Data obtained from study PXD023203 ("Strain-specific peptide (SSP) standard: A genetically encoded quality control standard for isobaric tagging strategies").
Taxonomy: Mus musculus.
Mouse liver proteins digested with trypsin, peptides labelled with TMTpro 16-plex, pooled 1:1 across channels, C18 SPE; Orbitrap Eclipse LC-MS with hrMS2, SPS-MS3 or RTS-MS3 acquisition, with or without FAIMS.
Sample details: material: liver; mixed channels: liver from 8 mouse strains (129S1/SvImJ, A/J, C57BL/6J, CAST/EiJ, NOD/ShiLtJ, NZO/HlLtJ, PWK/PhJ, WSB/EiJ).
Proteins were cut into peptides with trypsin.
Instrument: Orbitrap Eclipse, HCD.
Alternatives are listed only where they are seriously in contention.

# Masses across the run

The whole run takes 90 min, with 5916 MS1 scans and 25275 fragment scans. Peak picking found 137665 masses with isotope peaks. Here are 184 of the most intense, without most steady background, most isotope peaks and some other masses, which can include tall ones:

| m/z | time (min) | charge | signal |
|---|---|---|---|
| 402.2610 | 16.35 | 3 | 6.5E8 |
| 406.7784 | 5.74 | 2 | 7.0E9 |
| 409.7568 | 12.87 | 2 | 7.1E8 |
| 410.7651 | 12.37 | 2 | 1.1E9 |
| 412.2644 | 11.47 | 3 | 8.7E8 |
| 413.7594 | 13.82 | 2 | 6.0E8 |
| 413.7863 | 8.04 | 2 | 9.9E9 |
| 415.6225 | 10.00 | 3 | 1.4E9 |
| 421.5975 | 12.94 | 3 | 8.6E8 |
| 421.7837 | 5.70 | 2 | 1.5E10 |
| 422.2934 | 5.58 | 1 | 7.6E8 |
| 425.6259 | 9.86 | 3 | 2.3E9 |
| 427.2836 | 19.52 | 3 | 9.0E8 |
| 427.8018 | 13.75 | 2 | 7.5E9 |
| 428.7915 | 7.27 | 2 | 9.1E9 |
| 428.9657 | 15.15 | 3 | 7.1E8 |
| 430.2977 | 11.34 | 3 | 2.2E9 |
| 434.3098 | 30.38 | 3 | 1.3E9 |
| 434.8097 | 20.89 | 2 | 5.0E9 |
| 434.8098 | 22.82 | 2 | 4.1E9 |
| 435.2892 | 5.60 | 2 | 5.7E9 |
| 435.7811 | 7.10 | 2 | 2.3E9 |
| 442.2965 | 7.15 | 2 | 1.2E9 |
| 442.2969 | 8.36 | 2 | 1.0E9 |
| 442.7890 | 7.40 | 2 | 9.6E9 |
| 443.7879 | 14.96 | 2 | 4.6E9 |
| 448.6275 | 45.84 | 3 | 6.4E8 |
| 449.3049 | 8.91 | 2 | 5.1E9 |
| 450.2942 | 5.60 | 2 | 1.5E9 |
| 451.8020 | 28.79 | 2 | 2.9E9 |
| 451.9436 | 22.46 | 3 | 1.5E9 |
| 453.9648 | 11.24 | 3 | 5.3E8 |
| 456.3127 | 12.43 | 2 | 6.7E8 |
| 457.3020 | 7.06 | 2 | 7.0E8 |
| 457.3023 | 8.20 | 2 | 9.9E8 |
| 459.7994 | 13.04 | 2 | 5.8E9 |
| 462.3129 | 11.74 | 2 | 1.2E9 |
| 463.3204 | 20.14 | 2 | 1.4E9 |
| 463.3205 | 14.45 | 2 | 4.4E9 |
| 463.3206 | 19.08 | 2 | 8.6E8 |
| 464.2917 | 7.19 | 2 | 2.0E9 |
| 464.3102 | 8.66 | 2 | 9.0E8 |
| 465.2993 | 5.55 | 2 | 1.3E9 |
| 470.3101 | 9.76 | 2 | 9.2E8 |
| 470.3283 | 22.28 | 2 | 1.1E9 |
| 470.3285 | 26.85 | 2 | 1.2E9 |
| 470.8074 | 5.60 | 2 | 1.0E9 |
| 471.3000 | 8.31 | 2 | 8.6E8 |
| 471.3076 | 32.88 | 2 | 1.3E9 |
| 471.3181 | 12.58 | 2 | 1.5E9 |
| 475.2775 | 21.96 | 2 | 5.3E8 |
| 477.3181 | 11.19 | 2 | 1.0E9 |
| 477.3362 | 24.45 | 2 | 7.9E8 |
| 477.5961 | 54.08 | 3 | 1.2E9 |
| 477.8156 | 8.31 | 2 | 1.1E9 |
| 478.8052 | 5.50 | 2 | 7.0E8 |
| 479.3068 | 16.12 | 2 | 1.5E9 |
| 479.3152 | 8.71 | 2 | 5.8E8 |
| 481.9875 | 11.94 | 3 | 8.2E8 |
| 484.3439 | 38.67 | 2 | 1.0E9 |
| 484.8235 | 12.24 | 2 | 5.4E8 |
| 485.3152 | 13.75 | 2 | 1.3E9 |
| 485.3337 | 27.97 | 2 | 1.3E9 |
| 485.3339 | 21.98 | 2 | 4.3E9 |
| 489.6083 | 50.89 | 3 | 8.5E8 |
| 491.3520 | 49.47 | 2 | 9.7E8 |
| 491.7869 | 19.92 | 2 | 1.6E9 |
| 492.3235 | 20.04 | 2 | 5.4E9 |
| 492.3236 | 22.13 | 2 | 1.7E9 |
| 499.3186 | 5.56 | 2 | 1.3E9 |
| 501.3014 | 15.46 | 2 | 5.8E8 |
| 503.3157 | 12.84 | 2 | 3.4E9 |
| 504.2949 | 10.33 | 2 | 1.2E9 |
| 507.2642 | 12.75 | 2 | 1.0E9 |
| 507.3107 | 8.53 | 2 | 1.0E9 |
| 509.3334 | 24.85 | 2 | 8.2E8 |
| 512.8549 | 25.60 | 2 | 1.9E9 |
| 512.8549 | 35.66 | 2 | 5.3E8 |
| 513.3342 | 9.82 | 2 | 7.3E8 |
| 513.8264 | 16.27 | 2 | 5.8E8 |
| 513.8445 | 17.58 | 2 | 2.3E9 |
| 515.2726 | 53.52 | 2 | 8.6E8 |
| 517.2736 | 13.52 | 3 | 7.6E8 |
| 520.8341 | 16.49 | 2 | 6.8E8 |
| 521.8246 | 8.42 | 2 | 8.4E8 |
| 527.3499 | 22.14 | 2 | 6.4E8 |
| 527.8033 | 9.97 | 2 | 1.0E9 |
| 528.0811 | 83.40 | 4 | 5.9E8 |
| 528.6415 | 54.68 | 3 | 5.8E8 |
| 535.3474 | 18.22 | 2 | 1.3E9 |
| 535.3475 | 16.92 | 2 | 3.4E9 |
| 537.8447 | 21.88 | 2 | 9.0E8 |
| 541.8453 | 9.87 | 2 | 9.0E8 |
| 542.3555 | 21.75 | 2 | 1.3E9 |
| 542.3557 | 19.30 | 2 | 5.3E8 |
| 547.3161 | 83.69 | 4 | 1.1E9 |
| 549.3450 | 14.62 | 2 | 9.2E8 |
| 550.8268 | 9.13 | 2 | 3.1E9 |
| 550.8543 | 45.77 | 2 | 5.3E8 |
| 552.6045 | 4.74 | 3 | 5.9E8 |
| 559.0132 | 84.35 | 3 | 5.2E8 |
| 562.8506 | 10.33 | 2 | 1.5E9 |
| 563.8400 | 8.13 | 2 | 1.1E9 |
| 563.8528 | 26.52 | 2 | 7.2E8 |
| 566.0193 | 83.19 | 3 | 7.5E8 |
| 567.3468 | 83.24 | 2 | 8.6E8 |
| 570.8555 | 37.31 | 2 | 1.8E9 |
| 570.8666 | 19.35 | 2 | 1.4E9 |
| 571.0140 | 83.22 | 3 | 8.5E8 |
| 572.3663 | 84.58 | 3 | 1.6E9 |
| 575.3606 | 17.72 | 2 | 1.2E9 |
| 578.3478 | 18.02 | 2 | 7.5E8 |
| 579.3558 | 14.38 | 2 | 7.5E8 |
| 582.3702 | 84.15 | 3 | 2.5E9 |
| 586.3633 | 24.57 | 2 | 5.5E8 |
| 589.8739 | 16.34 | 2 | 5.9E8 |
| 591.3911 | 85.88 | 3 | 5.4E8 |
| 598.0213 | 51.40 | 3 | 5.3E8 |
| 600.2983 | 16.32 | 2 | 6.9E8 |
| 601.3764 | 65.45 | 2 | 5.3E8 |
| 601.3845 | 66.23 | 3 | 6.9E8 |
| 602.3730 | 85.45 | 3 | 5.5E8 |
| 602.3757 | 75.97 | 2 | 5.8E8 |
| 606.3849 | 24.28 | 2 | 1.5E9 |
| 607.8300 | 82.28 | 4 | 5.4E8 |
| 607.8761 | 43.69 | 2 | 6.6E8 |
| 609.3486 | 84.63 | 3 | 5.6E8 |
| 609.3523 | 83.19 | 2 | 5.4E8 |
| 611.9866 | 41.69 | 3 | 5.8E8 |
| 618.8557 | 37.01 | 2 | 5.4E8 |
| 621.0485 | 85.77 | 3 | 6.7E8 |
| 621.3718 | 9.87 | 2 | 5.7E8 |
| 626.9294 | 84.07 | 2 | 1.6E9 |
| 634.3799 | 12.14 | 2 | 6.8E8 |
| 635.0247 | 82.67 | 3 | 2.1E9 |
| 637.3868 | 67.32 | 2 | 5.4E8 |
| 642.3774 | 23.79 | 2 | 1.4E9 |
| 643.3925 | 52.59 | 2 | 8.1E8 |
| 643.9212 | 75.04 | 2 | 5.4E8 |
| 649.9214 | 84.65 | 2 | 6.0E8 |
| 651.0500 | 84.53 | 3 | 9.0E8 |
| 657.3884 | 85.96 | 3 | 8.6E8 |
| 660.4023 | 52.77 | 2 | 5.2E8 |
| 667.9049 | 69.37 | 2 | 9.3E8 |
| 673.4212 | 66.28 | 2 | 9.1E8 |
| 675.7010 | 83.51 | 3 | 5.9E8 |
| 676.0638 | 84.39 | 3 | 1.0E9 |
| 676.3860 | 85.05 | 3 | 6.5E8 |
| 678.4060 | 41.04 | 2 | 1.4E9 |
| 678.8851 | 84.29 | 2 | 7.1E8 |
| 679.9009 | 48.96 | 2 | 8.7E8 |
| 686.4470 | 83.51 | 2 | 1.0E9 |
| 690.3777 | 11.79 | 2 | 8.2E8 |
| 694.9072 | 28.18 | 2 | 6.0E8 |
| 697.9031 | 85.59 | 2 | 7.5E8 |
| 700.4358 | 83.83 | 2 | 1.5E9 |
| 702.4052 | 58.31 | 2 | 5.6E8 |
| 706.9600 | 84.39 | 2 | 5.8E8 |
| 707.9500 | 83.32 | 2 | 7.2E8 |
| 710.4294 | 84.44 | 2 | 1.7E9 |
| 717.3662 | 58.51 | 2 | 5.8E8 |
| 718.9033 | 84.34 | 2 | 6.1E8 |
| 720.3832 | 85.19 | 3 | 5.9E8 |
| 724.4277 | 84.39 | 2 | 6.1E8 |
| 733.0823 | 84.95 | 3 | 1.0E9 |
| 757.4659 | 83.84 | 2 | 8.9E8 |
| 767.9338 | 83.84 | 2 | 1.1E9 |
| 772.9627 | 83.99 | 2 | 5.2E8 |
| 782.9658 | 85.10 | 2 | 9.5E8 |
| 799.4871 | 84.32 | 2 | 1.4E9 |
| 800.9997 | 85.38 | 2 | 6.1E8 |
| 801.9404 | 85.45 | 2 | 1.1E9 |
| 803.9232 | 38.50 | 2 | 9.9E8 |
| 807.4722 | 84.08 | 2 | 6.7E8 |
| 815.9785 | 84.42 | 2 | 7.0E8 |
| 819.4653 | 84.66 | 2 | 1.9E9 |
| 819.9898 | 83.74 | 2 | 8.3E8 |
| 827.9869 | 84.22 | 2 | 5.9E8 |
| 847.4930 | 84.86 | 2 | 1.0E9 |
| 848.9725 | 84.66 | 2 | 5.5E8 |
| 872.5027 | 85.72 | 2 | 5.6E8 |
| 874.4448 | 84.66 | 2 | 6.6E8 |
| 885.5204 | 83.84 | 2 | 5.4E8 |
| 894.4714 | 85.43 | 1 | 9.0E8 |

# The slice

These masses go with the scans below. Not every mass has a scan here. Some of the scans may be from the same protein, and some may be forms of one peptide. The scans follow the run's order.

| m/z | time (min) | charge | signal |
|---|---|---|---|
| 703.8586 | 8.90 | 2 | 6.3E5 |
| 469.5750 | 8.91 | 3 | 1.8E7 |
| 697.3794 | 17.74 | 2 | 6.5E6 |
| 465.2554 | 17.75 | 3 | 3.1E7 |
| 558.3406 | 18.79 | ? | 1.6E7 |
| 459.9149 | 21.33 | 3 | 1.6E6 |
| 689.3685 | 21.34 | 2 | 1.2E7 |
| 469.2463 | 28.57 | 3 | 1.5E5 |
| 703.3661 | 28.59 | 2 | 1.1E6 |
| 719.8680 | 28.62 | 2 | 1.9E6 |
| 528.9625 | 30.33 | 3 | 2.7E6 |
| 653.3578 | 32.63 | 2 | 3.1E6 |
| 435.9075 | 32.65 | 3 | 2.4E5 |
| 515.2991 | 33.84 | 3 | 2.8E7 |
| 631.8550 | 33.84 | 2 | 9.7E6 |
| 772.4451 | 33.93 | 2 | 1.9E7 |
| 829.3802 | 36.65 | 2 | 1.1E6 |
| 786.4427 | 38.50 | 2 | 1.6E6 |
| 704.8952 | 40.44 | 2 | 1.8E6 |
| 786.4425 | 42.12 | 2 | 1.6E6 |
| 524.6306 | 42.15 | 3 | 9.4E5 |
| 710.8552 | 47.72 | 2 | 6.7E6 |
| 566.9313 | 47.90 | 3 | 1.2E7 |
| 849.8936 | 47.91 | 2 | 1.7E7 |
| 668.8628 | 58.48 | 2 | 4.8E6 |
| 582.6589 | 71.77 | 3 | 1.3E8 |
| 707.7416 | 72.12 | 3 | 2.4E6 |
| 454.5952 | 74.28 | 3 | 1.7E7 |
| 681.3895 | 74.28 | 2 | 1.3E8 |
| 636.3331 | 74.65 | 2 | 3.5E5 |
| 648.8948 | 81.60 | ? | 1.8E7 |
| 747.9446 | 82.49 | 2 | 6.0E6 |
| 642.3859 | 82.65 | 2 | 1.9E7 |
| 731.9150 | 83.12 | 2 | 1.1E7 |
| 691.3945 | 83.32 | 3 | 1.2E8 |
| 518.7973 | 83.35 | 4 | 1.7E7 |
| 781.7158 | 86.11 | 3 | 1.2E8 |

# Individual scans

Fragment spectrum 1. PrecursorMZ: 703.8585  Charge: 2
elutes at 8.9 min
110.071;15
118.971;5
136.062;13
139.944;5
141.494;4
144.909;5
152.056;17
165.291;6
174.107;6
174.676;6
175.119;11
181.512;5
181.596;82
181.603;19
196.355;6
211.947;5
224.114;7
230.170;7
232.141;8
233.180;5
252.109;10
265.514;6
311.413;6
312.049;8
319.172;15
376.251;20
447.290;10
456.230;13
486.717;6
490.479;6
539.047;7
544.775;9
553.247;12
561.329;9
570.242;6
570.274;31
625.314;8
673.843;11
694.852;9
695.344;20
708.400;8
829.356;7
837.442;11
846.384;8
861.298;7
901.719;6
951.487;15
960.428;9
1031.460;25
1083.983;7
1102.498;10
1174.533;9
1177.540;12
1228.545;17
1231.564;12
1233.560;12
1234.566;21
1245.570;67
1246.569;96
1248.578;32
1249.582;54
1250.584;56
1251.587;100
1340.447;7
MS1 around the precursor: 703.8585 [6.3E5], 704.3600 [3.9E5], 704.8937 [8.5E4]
Shortlist:
#1 (tmtpro)-AANFENHSGR - 0.99
From: Vinculin (Vcl, Q64727)
Fragment matches:
570.274 → y5
1031.460 → y9
376.251 → b1
695.344 → parent-NH3^2
951.487 → b6
110.071 → imm H
319.172 → y3
456.230 → y4
553.247 → y5-NH3
175.119 → y1
837.442 → b5
447.290 → b2
544.775 → b7^2
561.329 → b3
694.852 → parent-H2O^2
960.428 → y8
708.400 → b4
846.384 → y7
232.141 → y2
829.356 → y7-NH3

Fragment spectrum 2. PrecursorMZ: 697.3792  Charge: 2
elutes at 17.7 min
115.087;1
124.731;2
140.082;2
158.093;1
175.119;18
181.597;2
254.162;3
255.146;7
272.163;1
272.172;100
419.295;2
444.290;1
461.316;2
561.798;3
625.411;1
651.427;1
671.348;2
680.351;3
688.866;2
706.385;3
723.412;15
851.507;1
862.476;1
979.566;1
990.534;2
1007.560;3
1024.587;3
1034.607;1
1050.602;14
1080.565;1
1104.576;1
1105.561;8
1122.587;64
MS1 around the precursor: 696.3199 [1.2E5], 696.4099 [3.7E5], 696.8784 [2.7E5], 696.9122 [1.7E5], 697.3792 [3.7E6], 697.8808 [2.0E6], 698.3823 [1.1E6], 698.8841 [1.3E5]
Shortlist:
#1 (tmtpro)-RFDGVQDPR - 0.99
From: Membrane-associated progesterone receptor component 1 (Pgrmc1, O55022)
Fragment matches:
272.172 → y2
1122.587 → b7
175.119 → y1
723.412 → b3
1105.561 → b7-NH3
255.146 → y2-NH3
254.162 → y2-H2O
706.385 → b3-NH3
1007.560 → b6
561.798 → b7^2
461.316 → b1
688.866 → parent-NH3^2
990.534 → b6-NH3
671.348 → y6
158.093 → y1-NH3
862.476 → b5-NH3
1104.576 → b7-H2O
979.566 → a6

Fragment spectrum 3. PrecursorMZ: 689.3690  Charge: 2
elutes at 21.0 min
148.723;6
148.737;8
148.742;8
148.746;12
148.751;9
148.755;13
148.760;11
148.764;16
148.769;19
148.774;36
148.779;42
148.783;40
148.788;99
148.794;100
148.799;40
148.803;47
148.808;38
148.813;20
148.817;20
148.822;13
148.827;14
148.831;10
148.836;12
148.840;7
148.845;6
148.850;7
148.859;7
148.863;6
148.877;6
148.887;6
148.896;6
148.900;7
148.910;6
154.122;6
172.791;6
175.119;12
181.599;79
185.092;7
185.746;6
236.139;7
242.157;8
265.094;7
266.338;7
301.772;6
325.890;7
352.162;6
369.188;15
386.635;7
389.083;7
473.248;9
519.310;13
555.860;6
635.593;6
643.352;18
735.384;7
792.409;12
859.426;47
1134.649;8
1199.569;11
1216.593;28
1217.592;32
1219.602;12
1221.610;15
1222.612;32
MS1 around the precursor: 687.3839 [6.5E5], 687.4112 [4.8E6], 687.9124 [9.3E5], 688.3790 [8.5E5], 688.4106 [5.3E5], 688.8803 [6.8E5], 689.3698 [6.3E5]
Shortlist:
#1 (tmtpro)-VDSEGISPNR - 0.90
From: Peroxisomal multifunctional enzyme type 2 (Hsd17b4, P51660)
Fragment matches:
859.426 → y8
643.352 → y6
369.188 → y3-NH3
519.310 → b2
792.409 → b5
175.119 → y1
473.248 → y4
735.384 → b4

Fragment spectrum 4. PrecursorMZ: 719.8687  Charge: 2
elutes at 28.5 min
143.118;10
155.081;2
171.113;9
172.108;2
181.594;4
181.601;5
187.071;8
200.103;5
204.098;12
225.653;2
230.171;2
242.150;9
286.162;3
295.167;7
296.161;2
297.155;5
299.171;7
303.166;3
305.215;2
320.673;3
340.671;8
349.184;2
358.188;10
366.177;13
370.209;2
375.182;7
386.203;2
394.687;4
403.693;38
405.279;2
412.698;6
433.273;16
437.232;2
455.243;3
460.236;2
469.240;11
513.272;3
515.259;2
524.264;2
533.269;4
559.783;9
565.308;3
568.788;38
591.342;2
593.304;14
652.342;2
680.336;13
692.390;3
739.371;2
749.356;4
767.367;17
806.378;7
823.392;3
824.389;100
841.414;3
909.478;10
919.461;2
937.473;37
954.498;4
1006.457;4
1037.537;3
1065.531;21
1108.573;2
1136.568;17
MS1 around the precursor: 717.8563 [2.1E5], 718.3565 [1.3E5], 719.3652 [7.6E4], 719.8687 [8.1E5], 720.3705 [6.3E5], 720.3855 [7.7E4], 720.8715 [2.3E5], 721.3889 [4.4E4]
Shortlist:
#1 (tmtpro)-QC(cam)SSGLQAVAN - 0.99
From: 3-ketoacyl-CoA thiolase A, peroxisomal (Acaa1a, Q921H8) (or a close relative)
Fragment matches:
824.389 → b5
937.473 → b6
1065.531 → b7
767.367 → b4
1136.568 → b8
433.273 → b1
593.304 → b2
680.336 → b3
204.098 → y2
909.478 → a6
143.118 → internal GL-CO
171.113 → internal GL
242.150 → internal LQ
187.071 → y2-NH3
299.171 → internal GLQ
806.378 → b5-H2O
200.103 → internal QA
1006.457 → y10
749.356 → b4-H2O
1037.537 → a7
565.308 → a2
303.166 → y3
386.203 → internal SGLQ
739.371 → a4
172.108 → internal QA-CO
370.209 → internal GLQA
1108.573 → a8
652.342 → a3
305.215 → intact tag
919.461 → b6-H2O
405.279 → a1

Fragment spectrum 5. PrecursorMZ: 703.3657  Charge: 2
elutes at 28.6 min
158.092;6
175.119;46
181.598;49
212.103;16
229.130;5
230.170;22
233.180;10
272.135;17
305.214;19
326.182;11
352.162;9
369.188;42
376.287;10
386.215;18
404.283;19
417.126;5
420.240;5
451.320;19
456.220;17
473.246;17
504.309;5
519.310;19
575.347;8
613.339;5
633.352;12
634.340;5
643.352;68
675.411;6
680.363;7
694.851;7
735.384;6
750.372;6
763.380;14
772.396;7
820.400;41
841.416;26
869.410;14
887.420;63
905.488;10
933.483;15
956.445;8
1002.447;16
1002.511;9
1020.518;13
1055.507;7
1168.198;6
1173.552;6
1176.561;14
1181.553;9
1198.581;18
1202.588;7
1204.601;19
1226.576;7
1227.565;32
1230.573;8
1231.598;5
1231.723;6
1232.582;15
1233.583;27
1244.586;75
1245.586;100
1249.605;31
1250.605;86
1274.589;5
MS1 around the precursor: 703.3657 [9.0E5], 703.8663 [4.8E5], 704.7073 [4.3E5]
Against scan 3, this peptide measures about 27.99 Da heavier. Recurring here: scan 3's b2, y1, y4 and y6. Shifted by that mass: that scan's b4 to 763.380, b5 to 820.400, y8 to 887.420.
Shortlist:
#1 (tmtpro)-VDS(fo)EGISPNR - 0.90
From: Peroxisomal multifunctional enzyme type 2 (Hsd17b4, P51660)
Fragment matches:
643.352 → y6
887.420 → y8
175.119 → y1
369.188 → y3-NH3
820.400 → b5
305.214 → intact tag
519.310 → b2
404.283 → b1
386.215 → y3
473.246 → y4
456.220 → y4-NH3
272.135 → y2-NH3
1002.447 → y9
933.483 → b6
869.410 → y8-H2O
763.380 → b4
1020.518 → b7
376.287 → a1
905.488 → a6
1002.511 → b7-H2O
694.851 → parent-NH3^2
772.396 → y7
735.384 → a4
158.092 → y1-NH3
417.126 → internal DS(fo)EG
634.340 → b3

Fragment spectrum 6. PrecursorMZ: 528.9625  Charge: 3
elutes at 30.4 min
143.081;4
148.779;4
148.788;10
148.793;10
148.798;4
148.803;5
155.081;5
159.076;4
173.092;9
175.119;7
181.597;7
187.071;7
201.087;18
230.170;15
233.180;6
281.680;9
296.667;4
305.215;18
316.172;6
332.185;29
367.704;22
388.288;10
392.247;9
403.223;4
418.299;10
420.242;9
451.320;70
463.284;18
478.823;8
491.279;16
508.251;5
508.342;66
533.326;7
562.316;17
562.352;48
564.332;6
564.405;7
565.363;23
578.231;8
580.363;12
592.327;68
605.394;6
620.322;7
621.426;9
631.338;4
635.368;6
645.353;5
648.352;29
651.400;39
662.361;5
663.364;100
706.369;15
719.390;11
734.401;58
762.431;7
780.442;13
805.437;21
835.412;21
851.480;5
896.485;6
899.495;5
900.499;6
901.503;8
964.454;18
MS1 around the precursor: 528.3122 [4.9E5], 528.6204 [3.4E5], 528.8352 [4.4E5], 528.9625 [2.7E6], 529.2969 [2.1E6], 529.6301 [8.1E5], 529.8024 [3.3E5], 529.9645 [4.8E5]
Shortlist:
#1 (tmtpro)-DAASGEEIGK(tmtpro) - 0.99
From: Thimet oligopeptidase (Thop1, Q8C1A5)
Fragment matches:
451.320 → y1
508.342 → y2
835.412 → b6
964.454 → b7
305.215 → intact tag
463.284 → a2
562.316 → b3
491.279 → b2
706.369 → b5
392.247 → a1
621.426 → y3
420.242 → b1
631.338 → b4-H2O

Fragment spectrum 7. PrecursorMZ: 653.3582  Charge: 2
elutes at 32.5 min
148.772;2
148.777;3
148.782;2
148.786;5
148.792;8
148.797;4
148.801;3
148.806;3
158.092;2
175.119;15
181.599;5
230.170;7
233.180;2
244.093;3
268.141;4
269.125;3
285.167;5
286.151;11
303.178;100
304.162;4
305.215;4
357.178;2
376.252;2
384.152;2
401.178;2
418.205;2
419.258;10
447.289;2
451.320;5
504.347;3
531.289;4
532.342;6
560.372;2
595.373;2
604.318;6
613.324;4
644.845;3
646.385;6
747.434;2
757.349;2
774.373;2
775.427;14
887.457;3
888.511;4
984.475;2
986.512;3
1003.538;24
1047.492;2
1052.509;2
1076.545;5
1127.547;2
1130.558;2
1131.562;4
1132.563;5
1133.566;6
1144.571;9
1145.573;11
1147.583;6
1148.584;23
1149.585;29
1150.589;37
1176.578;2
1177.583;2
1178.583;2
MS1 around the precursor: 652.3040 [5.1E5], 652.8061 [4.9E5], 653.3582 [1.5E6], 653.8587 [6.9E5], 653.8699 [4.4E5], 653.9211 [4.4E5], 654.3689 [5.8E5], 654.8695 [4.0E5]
Shortlist:
#1 (tmtpro)-NLNELDQR - 0.99
From: Cis-retinol/3alpha hydroxysterol short-chain dehydrogenase-like protein (Rdh16f2, Q8K3M1)
Fragment matches:
303.178 → y2
1003.538 → b6
175.119 → y1
775.427 → b4
286.151 → y2-NH3
419.258 → b1
532.342 → b2
646.385 → b3
285.167 → y2-H2O
531.289 → y4
888.511 → b5
305.215 → intact tag
887.457 → y7
244.093 → internal NE
644.845 → parent-NH3^2
986.512 → b6-NH3
504.347 → a2
418.205 → y3
757.349 → y6-NH3
401.178 → y3-NH3
158.092 → y1-NH3
747.434 → a4
774.373 → y6
357.178 → internal LNE

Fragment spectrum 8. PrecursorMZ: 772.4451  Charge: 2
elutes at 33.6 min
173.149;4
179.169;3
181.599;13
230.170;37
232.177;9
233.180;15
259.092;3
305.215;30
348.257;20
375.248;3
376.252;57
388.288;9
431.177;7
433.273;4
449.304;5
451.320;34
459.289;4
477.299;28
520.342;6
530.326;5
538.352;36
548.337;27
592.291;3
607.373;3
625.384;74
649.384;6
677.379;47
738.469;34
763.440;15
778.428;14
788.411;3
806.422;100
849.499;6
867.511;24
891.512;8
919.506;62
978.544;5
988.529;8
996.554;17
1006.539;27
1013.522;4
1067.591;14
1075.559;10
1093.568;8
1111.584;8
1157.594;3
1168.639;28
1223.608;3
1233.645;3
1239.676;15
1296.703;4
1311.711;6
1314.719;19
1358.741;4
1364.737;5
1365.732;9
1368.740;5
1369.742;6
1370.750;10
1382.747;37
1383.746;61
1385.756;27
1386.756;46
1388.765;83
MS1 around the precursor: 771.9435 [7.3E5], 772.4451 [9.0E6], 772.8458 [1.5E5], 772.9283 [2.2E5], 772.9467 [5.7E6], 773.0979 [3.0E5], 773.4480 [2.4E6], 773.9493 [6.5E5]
Shortlist:
#1 (tmtpro)-ATAEEISSK(tmtpro) - 0.99
From: 2,4-dienoyl-CoA reductase [(3E)-enoyl-CoA-producing], mitochondrial (Decr1, Q9CQ62)
Fragment matches:
806.422 → b5
625.384 → y3
919.506 → b6
376.252 → b1
677.379 → b4
538.352 → y2
738.469 → y4
451.320 → y1
305.215 → intact tag
1168.639 → y8
477.299 → b2
1006.539 → b7
548.337 → b3
867.511 → y5
348.257 → a1
996.554 → y6
763.440 → parent-H2O^2
778.428 → a5
1067.591 → y7
1075.559 → b8-H2O
891.512 → a6
1093.568 → b8
988.529 → b7-H2O
431.177 → internal TAEE
520.342 → a3
849.499 → y5-H2O
649.384 → a4
978.544 → y6-H2O
530.326 → b3-H2O
449.304 → a2
459.289 → b2-H2O
607.373 → y3-H2O
788.411 → b5-H2O
259.092 → internal EE

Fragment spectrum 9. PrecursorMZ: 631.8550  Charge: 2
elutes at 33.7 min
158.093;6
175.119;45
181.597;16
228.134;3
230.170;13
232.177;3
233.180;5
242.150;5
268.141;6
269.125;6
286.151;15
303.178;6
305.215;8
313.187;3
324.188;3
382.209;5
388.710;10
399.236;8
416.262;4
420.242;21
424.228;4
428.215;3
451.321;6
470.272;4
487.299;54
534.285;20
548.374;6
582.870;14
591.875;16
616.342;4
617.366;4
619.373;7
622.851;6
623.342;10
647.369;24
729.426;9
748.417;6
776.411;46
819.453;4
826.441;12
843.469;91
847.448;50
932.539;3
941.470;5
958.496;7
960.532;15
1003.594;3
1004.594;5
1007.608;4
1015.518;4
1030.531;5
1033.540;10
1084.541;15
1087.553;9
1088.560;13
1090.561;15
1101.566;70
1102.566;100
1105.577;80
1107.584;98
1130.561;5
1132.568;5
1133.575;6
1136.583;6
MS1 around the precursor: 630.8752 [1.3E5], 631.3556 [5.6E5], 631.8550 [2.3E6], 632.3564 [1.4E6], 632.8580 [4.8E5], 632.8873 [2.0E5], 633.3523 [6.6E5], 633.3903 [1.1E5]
Shortlist:
#1 (tmtpro)-DNLEALQR - 0.99
From: Microsomal triglyceride transfer protein large subunit (Mttp, O08601)
Fragment matches:
843.469 → y7
487.299 → y4
847.448 → b5
776.411 → b4
175.119 → y1
647.369 → b3
420.242 → b1
534.285 → b2
960.532 → b6
286.151 → y2-NH3
826.441 → y7-NH3
623.342 → parent-NH3^2
729.426 → y6
305.215 → intact tag
399.236 → y3-NH3
619.373 → a3
303.178 → y2
158.093 → y1-NH3
748.417 → a4
622.851 → parent-H2O^2
242.150 → internal LQ
616.342 → y5
416.262 → y3
819.453 → a5
470.272 → y4-NH3
932.539 → a6
228.134 → internal NL
428.215 → internal NLEA
313.187 → internal ALQ

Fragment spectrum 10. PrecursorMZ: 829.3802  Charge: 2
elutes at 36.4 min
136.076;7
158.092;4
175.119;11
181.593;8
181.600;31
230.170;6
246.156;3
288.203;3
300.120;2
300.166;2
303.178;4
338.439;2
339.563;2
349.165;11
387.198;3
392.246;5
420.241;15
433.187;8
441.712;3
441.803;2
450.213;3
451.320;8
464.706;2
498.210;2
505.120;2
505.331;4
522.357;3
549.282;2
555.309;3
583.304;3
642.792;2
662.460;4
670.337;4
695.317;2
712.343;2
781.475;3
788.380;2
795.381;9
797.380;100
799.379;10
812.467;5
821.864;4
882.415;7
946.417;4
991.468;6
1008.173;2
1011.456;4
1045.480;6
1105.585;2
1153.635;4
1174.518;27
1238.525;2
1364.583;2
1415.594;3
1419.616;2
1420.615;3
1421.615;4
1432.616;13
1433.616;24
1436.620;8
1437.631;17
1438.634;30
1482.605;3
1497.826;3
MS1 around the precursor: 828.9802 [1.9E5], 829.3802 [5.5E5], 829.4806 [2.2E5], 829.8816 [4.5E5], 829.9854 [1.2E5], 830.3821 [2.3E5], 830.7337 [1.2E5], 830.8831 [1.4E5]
Shortlist:
#1 (tmtpro)-DYSEM(ox)YVTCAR - 0.99
From: Regucalcin (Rgn, Q64374)
Fragment matches:
797.380 → parent-CH4SO^2
1174.518 → y10-CH4SO
420.241 → b1
349.165 → y3
175.119 → y1
799.379 → b4
795.381 → y7-CH4SO
433.187 → y4-NH3
882.415 → b5-CH4SO
136.076 → imm Y
1045.480 → b6-CH4SO
392.246 → a1
1011.456 → y9-CH4SO
158.092 → y1-NH3
946.417 → b5
670.337 → b3
555.309 → a2
246.156 → y2
583.304 → b2
450.213 → y4
712.343 → y6
695.317 → y6-NH3
549.282 → y5
1238.525 → y10

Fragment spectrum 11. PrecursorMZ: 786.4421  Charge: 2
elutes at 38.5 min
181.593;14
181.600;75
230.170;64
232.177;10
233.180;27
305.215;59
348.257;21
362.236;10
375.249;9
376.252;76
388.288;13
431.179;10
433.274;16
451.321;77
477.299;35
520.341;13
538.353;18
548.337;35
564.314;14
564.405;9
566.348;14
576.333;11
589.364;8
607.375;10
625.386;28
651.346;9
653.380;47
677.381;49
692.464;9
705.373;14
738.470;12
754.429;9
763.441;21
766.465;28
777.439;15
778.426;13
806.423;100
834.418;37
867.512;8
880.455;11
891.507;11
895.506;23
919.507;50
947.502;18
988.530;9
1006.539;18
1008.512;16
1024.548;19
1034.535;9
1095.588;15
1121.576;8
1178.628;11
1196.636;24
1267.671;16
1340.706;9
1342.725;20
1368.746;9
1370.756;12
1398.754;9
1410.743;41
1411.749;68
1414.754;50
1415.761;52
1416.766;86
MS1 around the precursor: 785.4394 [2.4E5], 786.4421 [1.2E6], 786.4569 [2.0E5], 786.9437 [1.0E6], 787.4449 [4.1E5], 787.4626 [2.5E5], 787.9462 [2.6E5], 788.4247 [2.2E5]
Shortlist:
#1 (tmtpro)-ATAEEIS(fo)SK(tmtpro) - 0.50
#2 (tmtpro)-ATAEEISS(fo)K(tmtpro) - 0.35
These differ only in where the modification sits.
From: 2,4-dienoyl-CoA reductase [(3E)-enoyl-CoA-producing], mitochondrial (Decr1, Q9CQ62)
Fragment matches (top candidate):
806.423 → b5
451.321 → y1
376.252 → b1
305.215 → intact tag
919.507 → b6
677.381 → b4
653.380 → y3
477.299 → b2
548.337 → b3
766.465 → y4
1196.636 → y8
895.506 → y5
348.257 → a1
1024.548 → y6
1006.539 → y6-H2O
538.353 → y2
1095.588 → y7
777.439 → parent-H2O^2
520.341 → a3
778.426 → a5
1178.628 → y8-H2O
891.507 → a6
431.179 → internal TAEE
1034.535 → b7
1121.576 → b8

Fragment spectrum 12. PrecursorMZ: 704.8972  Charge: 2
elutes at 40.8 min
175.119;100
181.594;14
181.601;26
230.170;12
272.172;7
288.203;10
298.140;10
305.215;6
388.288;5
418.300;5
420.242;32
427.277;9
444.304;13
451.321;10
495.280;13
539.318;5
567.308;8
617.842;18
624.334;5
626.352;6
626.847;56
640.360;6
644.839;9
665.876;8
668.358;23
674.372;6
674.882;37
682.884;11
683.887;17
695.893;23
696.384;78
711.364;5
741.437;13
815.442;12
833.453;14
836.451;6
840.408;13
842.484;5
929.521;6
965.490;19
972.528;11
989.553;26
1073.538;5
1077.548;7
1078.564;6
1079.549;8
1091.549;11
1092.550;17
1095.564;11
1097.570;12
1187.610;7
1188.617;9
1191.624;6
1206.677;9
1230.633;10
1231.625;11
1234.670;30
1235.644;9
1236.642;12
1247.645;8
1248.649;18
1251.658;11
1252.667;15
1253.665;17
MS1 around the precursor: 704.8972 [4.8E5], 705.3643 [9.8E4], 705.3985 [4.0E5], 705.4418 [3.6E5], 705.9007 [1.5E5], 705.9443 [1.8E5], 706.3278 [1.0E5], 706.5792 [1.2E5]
Shortlist:
#1 (tmtpro)-DFTPAELRR - 0.99
From: Membrane-associated progesterone receptor component 1 (Pgrmc1, O55022)
Fragment matches:
175.119 → y1
696.384 → parent-NH3^2
420.242 → b1
1234.670 → b8
989.553 → y8
668.358 → b3
695.893 → parent-H2O^2
965.490 → b6
617.842 → b8^2
741.437 → y6
495.280 → y8^2
444.304 → y3
972.528 → y8-NH3
298.140 → internal PAE
1206.677 → a8
427.277 → y3-NH3
567.308 → b2
836.451 → b5
305.215 → intact tag
640.360 → a3
539.318 → a2
842.484 → y7

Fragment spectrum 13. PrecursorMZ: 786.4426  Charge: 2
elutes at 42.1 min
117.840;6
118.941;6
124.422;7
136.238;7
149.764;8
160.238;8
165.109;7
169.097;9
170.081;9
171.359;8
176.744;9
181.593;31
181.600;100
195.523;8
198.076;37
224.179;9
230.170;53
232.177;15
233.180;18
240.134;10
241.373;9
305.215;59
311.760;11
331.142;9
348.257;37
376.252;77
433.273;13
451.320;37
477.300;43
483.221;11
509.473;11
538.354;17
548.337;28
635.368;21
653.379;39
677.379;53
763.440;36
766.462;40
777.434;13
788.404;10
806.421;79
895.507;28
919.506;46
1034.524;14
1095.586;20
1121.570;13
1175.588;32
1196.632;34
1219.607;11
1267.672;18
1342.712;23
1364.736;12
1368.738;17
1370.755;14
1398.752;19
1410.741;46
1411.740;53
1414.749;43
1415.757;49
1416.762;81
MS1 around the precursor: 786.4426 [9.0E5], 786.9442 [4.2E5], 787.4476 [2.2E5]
Compared with scan 8, the neutral mass is about 27.99 Da heavier. Shared peaks include that scan's b1, b2, b3, b4, b5, b6, y1 and y2. Shifted by that mass: that scan's b7 to 1034.524, b8 to 1121.570, y3 to 653.379, y4 to 766.462, y5 to 895.507.
Shortlist:
#1 (tmtpro)-ATAEEIS(fo)SK(tmtpro) - 0.90
From: 2,4-dienoyl-CoA reductase [(3E)-enoyl-CoA-producing], mitochondrial (Decr1, Q9CQ62)
Fragment matches:
806.421 → b5
376.252 → b1
305.215 → intact tag
677.379 → b4
919.506 → b6
477.300 → b2
766.462 → y4
653.379 → y3
348.257 → a1
451.320 → y1
1196.632 → y8
895.507 → y5
548.337 → b3
635.368 → y3-H2O
1095.586 → y7
538.354 → y2
1034.524 → b7
777.434 → parent-H2O^2
1121.570 → b8

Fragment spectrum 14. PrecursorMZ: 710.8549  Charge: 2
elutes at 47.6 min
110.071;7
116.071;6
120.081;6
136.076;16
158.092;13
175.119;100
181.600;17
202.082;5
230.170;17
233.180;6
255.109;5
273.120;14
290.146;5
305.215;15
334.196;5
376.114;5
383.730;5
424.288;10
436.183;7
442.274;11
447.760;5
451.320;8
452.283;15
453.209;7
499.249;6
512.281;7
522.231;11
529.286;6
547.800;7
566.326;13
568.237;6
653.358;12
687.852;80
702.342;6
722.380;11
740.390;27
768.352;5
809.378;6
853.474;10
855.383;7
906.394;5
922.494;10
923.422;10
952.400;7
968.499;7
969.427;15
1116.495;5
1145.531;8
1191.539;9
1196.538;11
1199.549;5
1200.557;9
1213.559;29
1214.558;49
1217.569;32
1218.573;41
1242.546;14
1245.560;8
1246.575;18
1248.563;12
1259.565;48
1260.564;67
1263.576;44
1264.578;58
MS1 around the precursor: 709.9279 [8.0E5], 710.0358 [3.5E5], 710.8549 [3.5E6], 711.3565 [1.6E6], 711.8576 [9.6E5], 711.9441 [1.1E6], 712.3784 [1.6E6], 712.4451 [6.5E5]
Shortlist:
#1 (tmtpro)-FNSSIS(fo)YDR - 0.90
From: Argininosuccinate lyase (Asl, Q91YI0)
Fragment matches:
175.119 → y1
740.390 → b4
136.076 → imm Y
305.215 → intact tag
969.427 → y8
452.283 → b1
273.120 → y2-NH3
566.326 → b2
158.092 → y1-NH3
653.358 → b3
722.380 → b4-H2O
424.288 → a1
853.474 → b5
855.383 → y7
453.209 → y3
436.183 → y3-NH3
952.400 → y8-NH3
968.499 → b6
702.342 → parent-NH3^2
120.081 → imm F
568.237 → y4
768.352 → y6
290.146 → y2

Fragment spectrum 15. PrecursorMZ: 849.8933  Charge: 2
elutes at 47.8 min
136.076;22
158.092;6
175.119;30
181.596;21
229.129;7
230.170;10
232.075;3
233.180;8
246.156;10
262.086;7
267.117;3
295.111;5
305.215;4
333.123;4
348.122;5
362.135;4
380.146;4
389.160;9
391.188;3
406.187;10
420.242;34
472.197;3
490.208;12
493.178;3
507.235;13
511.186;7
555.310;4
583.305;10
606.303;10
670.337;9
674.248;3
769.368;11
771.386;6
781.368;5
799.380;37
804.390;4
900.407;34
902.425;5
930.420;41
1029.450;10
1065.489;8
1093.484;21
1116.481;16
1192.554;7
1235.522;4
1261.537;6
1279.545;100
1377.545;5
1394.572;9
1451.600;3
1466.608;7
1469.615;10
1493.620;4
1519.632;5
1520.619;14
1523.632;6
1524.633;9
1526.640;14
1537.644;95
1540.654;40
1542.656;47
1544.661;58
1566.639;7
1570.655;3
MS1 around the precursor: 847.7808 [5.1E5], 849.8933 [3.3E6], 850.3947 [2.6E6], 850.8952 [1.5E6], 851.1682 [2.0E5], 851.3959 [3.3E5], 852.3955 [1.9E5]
Compared with scan 10, this peptide measures about 41.03 Da heavier. The peaks in common include scan 10's b1, b2, b3, b4, y1 and y2. Shifted by that mass: scan 10's y10 to 1279.545.
Shortlist:
#1 (tmtpro)-DYSEMYVTC(cam)AR - 0.99
From: Regucalcin (Rgn, Q64374)
Fragment matches:
1279.545 → y10
930.420 → b5
799.380 → b4
900.407 → y7
420.242 → b1
175.119 → y1
136.076 → imm Y
1093.484 → b6
1116.481 → y9
507.235 → y4
490.208 → y4-NH3
769.368 → y6
583.305 → b2
246.156 → y2
1029.450 → y8
606.303 → y5
406.187 → y3
389.160 → y3-NH3
670.337 → b3
1065.489 → a6
262.086 → internal TC(cam)
229.129 → y2-NH3
511.186 → internal YSEM
1192.554 → b7
158.092 → y1-NH3
771.386 → a4
1261.537 → y10-H2O
902.425 → a5
295.111 → internal MY
348.122 → internal SEM
781.368 → b4-H2O
555.310 → a2
305.215 → intact tag
333.123 → internal TC(cam)A
362.135 → internal YSE-H2O
380.146 → internal YSE
267.117 → internal MY-CO
232.075 → internal C(cam)A

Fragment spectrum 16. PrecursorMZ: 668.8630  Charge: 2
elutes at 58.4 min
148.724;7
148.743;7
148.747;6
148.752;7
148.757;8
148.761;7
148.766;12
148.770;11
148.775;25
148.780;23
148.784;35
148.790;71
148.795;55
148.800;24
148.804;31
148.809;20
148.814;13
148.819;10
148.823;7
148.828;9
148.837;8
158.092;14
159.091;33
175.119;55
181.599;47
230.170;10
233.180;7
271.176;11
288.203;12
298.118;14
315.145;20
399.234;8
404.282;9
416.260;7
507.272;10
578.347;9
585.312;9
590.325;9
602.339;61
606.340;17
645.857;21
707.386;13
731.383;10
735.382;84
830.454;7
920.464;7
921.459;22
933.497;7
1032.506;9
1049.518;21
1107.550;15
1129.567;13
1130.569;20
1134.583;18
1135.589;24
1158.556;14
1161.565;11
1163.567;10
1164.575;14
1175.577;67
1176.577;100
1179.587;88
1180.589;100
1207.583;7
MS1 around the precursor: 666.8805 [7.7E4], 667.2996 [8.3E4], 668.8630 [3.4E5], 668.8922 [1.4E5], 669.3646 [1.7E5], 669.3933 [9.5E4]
Shortlist:
#1 (tmtpro)-S(fo)SVEWQIR - 0.50
#2 (tmtpro)-SS(fo)VEWQIR - 0.40
These differ only in where the modification sits.
From: Argininosuccinate lyase (Asl, Q91YI0)
Fragment matches (top candidate):
735.382 → b4
602.339 → y4
175.119 → y1
159.091 → imm W
921.459 → b5
1049.518 → b6
606.340 → b3
158.092 → y1-NH3
707.386 → a4
288.203 → y2
271.176 → y2-NH3
507.272 → b2
731.383 → y5
578.347 → a3
585.312 → y4-NH3
399.234 → y3-NH3
830.454 → y6
416.260 → y3

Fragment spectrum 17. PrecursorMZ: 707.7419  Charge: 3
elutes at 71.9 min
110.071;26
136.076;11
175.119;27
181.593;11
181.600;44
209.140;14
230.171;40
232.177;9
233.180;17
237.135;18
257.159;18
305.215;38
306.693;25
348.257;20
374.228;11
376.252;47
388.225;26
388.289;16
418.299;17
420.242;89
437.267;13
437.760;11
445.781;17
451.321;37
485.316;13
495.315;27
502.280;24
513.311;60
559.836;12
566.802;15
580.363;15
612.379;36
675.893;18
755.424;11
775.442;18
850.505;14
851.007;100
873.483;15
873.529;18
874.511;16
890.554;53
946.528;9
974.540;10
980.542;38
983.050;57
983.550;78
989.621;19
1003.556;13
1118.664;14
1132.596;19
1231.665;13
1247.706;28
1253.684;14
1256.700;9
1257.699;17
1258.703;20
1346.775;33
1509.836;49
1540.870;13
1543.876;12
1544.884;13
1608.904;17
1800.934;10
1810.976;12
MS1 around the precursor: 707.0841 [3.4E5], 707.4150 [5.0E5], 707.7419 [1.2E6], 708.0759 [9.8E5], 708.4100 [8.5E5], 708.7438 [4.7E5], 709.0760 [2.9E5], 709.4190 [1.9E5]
Shortlist:
#1 (tmtpro)-AHVYVEEVPWK(tmtpro)R - 0.99
From: Uricase (Uox, P25688)
Fragment matches:
513.311 → b2
890.554 → y4
1509.836 → y9
376.252 → b1
305.215 → intact tag
612.379 → b3
1346.775 → y8
1247.706 → y7
495.315 → y5^2
175.119 → y1
110.071 → imm H
388.225 → b4^2
306.693 → b3^2
502.280 → b6^2
348.257 → a1
989.621 → y5
1132.596 → b7
873.529 → y4-NH3
775.442 → b4
257.159 → b2^2
237.135 → internal HV
1608.904 → y10
445.781 → y4^2
874.511 → b5
873.483 → y11^2
566.802 → b7^2
209.140 → internal HV-CO
1118.664 → y6
1231.665 → b8
485.316 → a2
1003.556 → b6
437.267 → y4-NH3^2
559.836 → y6^2
136.076 → imm Y
437.760 → b5^2
755.424 → y9^2

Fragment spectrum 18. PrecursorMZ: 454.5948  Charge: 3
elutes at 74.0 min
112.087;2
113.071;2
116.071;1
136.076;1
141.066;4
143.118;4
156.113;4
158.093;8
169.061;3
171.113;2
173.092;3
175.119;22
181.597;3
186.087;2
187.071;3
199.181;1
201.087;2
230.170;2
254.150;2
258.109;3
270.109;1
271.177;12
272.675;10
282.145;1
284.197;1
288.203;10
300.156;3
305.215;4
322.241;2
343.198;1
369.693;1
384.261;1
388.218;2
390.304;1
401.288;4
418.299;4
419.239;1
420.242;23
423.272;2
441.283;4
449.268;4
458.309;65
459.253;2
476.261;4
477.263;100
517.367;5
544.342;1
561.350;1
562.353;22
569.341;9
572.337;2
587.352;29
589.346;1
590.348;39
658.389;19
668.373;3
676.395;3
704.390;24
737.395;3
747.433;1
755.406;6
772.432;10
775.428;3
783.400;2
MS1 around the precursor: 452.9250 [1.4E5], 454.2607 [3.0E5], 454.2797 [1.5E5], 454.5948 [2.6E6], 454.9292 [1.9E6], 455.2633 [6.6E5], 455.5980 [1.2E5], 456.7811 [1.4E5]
Shortlist:
#1 (tmtpro)-DGLNAEGLLR - 0.99
From: Regucalcin (Rgn, Q64374)
Fragment matches:
477.263 → b2
458.309 → y4
590.348 → b3
587.352 → y5
704.390 → b4
420.242 → b1
562.353 → a3
175.119 → y1
658.389 → y6
271.177 → y2-NH3
288.203 → y2
772.432 → y7
569.341 → y5-H2O
158.093 → y1-NH3
755.406 → y7-NH3
401.288 → y3
143.118 → internal GL-CO
449.268 → a2
441.283 → y4-NH3
305.215 → intact tag
775.428 → b5
676.395 → a4
258.109 → internal AEG
173.092 → internal AE-CO
300.156 → internal EGL
187.071 → internal EG
169.061 → internal EG-H2O
572.337 → b3-H2O
459.253 → b2-H2O
201.087 → internal AE
186.087 → internal NA
171.113 → internal GL
112.087 → imm R-NH3
384.261 → y3-NH3
284.197 → internal GLL
747.433 → a5
282.145 → internal EGL-H2O

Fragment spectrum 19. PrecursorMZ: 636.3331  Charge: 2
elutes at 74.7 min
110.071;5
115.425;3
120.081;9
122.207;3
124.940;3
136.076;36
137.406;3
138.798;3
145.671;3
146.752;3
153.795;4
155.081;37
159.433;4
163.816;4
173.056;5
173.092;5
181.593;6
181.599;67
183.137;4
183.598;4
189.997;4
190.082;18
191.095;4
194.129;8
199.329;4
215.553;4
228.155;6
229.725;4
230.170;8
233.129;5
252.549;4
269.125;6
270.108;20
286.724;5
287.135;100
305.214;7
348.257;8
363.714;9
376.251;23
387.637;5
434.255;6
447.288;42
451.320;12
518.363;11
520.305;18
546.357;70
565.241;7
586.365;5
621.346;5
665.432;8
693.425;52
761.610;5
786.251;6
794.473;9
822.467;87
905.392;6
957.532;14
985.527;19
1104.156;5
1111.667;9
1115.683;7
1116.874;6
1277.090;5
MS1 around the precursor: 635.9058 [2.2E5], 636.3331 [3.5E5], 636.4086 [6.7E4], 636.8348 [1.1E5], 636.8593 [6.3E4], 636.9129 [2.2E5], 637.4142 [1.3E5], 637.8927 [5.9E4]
Shortlist:
#1 (tmtpro)-AAVFEYPGN - 0.99
From: 3-ketoacyl-CoA thiolase A, peroxisomal (Acaa1a, Q921H8) (or a close relative)
Fragment matches:
287.135 → y3
822.467 → b5
546.357 → b3
693.425 → b4
447.288 → b2
155.081 → internal PG
136.076 → imm Y
376.251 → b1
270.108 → y3-NH3
985.527 → b6
190.082 → y2
957.532 → a6
518.363 → a3
120.081 → imm F
794.473 → a5
665.432 → a4
348.257 → a1
305.214 → intact tag
269.125 → y3-H2O
173.056 → y2-NH3

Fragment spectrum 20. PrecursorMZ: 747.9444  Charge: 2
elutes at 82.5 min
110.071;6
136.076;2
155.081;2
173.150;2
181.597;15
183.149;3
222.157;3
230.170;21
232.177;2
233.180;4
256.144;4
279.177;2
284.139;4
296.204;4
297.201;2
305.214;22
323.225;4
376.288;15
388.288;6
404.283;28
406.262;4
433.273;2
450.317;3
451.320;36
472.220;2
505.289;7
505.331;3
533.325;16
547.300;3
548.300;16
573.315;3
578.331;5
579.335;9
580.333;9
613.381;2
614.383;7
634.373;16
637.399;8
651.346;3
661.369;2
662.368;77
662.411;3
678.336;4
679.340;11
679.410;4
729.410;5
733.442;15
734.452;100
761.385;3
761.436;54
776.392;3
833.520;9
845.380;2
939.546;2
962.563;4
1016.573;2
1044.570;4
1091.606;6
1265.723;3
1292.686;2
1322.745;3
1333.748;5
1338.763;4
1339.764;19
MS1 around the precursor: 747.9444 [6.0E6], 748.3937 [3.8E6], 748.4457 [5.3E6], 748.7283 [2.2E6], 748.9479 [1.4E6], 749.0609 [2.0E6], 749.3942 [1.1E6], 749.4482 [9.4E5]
Shortlist:
#1 (tmtpro)-VEEVPWK(tmtpro) - 0.99
From: Uricase (Uox, P25688)
Fragment matches:
734.452 → y3
662.368 → b3
761.436 → b4
451.320 → y1
404.283 → b1
305.214 → intact tag
533.325 → b2
634.373 → a3
376.288 → a1
733.442 → a4
833.520 → y4
637.399 → y2
1091.606 → y6
962.563 → y5
1044.570 → b6
284.139 → internal PW
256.144 → internal PW-CO
505.331 → a2
1016.573 → a6

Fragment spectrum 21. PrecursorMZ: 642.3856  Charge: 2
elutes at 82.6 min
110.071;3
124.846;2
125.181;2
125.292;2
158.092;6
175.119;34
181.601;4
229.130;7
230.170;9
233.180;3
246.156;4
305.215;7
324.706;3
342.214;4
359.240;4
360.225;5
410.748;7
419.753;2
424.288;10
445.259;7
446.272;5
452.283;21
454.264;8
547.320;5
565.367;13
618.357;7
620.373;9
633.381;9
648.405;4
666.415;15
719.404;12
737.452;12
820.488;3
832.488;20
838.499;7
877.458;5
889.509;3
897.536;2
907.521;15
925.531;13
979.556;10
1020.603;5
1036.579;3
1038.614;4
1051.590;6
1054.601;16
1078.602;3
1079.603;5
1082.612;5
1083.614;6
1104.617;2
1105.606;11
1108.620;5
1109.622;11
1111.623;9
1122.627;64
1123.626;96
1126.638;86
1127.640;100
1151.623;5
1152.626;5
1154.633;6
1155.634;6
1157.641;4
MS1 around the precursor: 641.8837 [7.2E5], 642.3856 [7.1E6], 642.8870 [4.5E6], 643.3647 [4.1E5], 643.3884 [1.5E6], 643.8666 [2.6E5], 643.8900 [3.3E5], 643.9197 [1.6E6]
Shortlist:
#1 (tmtpro)-FLTATSLAR - 0.99
From: Kynurenine/alpha-aminoadipate aminotransferase, mitochondrial (Aadat, Q9WVM8)
Fragment matches:
175.119 → y1
452.283 → b1
832.488 → y8
666.415 → b3
907.521 → b6-H2O
925.531 → b6
565.367 → b2
737.452 → b4
719.404 → y7
424.288 → a1
633.381 → parent-H2O^2
229.130 → y2-NH3
618.357 → y6
838.499 → b5
305.215 → intact tag
158.092 → y1-NH3
446.272 → y4
1020.603 → b7-H2O
547.320 → y5
246.156 → y2
1038.614 → b7
648.405 → b3-H2O
342.214 → y3-NH3
359.240 → y3
820.488 → b5-H2O
897.536 → a6

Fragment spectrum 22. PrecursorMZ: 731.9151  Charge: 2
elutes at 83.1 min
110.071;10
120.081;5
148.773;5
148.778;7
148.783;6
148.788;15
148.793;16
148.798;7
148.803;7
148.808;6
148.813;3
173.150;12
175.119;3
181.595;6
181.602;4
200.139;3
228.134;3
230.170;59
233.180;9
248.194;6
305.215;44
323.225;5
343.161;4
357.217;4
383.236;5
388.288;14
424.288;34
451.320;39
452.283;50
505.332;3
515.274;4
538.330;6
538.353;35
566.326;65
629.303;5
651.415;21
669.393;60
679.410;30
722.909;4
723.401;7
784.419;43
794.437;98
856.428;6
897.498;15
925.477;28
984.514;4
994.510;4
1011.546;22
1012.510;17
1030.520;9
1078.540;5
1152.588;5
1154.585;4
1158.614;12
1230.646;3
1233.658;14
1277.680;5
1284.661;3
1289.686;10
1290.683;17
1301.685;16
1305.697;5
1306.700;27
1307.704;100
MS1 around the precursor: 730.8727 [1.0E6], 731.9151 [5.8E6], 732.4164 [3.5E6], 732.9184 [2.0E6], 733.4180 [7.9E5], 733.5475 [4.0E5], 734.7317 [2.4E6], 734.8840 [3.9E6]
Shortlist:
#1 (tmtpro)-FNIDMSK(tmtpro) - 0.99
From: Uricase (Uox, P25688)
Fragment matches:
794.437 → b4
566.326 → b2
669.393 → y3
452.283 → b1
305.215 → intact tag
784.419 → y4
451.320 → y1
538.353 → y2
424.288 → a1
679.410 → b3
925.477 → b5
1011.546 → y6
651.415 → a3
1012.510 → b6
897.498 → y5
723.401 → parent-NH3^2
538.330 → a2
120.081 → imm F
984.514 → a6
722.909 → parent-H2O^2
343.161 → internal NID
200.139 → internal NI-CO
228.134 → internal NI

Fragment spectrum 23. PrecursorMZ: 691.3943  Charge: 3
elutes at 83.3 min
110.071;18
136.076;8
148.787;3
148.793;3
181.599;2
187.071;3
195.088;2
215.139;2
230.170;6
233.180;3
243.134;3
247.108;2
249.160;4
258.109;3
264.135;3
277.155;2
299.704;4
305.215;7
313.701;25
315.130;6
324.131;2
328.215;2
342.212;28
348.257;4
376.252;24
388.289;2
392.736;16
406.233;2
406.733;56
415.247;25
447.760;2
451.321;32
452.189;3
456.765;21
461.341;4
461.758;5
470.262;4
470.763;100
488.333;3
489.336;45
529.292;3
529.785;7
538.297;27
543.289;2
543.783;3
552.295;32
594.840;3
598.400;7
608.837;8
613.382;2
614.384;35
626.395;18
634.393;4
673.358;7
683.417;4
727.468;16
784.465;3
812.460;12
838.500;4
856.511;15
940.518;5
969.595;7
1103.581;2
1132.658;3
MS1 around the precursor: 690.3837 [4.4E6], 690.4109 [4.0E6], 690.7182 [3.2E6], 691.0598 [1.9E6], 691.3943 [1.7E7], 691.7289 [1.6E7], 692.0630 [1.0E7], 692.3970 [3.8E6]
Shortlist:
#1 (tmtpro)-ALHGEQYLELYK(tmtpro) - 0.99
From: Peroxisomal multifunctional enzyme type 2 (Hsd17b4, P51660)
Fragment matches:
470.763 → b6^2
406.733 → b5^2
489.336 → b2
614.384 → y2
451.321 → y1
552.295 → b7^2
342.212 → b4^2
313.701 → b3^2
376.252 → b1
626.395 → b3
110.071 → imm H
727.468 → y3
856.511 → y4
812.460 → b5
136.076 → imm Y
608.837 → b8^2
598.400 → a3
673.358 → b9^2
969.595 → y5
305.215 → intact tag
315.130 → internal GEQ
461.758 → b6-H2O^2
940.518 → b6
838.500 → y4-H2O
683.417 → b4
461.341 → a2
249.160 → internal YL-CO
348.257 → a1
784.465 → a5
243.134 → internal LE
452.189 → internal HGEQ
187.071 → internal GE
1132.658 → y6
543.783 → b7-NH3^2
258.109 → internal EQ
543.289 → b7-H2O^2
215.139 → internal LE-CO
195.088 → internal HG
277.155 → internal YL
324.131 → internal HGE
1103.581 → b7

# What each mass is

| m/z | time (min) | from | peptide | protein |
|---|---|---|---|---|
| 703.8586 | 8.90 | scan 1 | (tmtpro)-AANFENHSGR | Vcl |
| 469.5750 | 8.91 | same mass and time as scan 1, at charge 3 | (tmtpro)-AANFENHSGR | Vcl |
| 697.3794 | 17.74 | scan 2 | (tmtpro)-RFDGVQDPR | Pgrmc1 |
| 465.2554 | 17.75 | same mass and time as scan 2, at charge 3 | (tmtpro)-RFDGVQDPR | Pgrmc1 |
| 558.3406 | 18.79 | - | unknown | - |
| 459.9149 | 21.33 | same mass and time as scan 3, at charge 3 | (tmtpro)-VDSEGISPNR | Hsd17b4 |
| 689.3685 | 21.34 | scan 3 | (tmtpro)-VDSEGISPNR | Hsd17b4 |
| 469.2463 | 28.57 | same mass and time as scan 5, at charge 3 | (tmtpro)-VDS(fo)EGISPNR | Hsd17b4 |
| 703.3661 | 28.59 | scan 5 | (tmtpro)-VDS(fo)EGISPNR | Hsd17b4 |
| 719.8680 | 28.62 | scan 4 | (tmtpro)-QC(cam)SSGLQAVAN | Acaa1a (or a close relative) |
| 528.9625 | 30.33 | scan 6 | (tmtpro)-DAASGEEIGK(tmtpro) | Thop1 |
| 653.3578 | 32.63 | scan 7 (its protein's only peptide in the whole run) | (tmtpro)-NLNELDQR | Rdh16f2 (rests on one peptide) |
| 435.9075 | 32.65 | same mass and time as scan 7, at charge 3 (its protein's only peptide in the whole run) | (tmtpro)-NLNELDQR | Rdh16f2 (rests on one peptide) |
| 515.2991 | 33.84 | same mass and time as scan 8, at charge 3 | (tmtpro)-ATAEEISSK(tmtpro) | Decr1 |
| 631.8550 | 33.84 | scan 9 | (tmtpro)-DNLEALQR | Mttp |
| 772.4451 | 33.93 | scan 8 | (tmtpro)-ATAEEISSK(tmtpro) | Decr1 |
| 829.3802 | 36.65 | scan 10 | (tmtpro)-DYSEM(ox)YVTCAR | Rgn |
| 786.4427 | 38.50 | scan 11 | (tmtpro)-ATAEEIS(fo)SK(tmtpro) (site uncertain) | Decr1 |
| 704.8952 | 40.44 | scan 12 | (tmtpro)-DFTPAELRR | Pgrmc1 |
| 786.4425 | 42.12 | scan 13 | (tmtpro)-ATAEEIS(fo)SK(tmtpro) | Decr1 |
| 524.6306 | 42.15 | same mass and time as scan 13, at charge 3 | (tmtpro)-ATAEEIS(fo)SK(tmtpro) | Decr1 |
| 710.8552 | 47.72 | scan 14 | (tmtpro)-FNSSIS(fo)YDR | Asl |
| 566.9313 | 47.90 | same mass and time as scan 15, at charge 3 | (tmtpro)-DYSEMYVTC(cam)AR | Rgn |
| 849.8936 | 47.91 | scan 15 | (tmtpro)-DYSEMYVTC(cam)AR | Rgn |
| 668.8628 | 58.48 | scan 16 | (tmtpro)-S(fo)SVEWQIR (site uncertain) | Asl |
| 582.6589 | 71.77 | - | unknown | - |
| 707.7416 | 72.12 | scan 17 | (tmtpro)-AHVYVEEVPWK(tmtpro)R | Uox |
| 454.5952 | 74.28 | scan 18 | (tmtpro)-DGLNAEGLLR | Rgn |
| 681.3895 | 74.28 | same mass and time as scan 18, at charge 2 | (tmtpro)-DGLNAEGLLR | Rgn |
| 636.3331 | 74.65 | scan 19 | (tmtpro)-AAVFEYPGN | Acaa1a (or a close relative) |
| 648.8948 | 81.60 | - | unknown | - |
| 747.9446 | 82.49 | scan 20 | (tmtpro)-VEEVPWK(tmtpro) | Uox |
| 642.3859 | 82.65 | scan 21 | (tmtpro)-FLTATSLAR | Aadat |
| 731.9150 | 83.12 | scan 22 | (tmtpro)-FNIDMSK(tmtpro) | Uox |
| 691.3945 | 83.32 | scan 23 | (tmtpro)-ALHGEQYLELYK(tmtpro) | Hsd17b4 |
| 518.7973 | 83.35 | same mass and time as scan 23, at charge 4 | (tmtpro)-ALHGEQYLELYK(tmtpro) | Hsd17b4 |
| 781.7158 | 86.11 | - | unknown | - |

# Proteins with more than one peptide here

- Scans 2 and 12: 2 peptides of Membrane-associated progesterone receptor component 1 (Pgrmc1, O55022). These scans cover residues 72-88 of its 195 residues.
- Scans 3, 5 and 23: 2 peptides of Peroxisomal multifunctional enzyme type 2 (Hsd17b4, P51660). These scans cover residues 302-311 and 403-414 of its 735 residues.
- Scans 4 and 19: 2 peptides of 3-ketoacyl-CoA thiolase A, peroxisomal (Acaa1a, Q921H8). These scans cover residues 122-132 and 416-424 of its 424 residues. Each could also come from a close relative.
- Scans 10, 15 and 18: 2 peptides of Regucalcin (Rgn, Q64374). These scans cover residues 254-274 of its 299 residues.
- Scans 14 and 16: 2 peptides of Argininosuccinate lyase (Asl, Q91YI0). These scans cover residues 24-32 and 446-453 of its 464 residues.
- Scans 17, 20 and 22: 3 peptides of Uricase (Uox, P25688). These scans cover residues 108-119 and 265-271 of its 303 residues.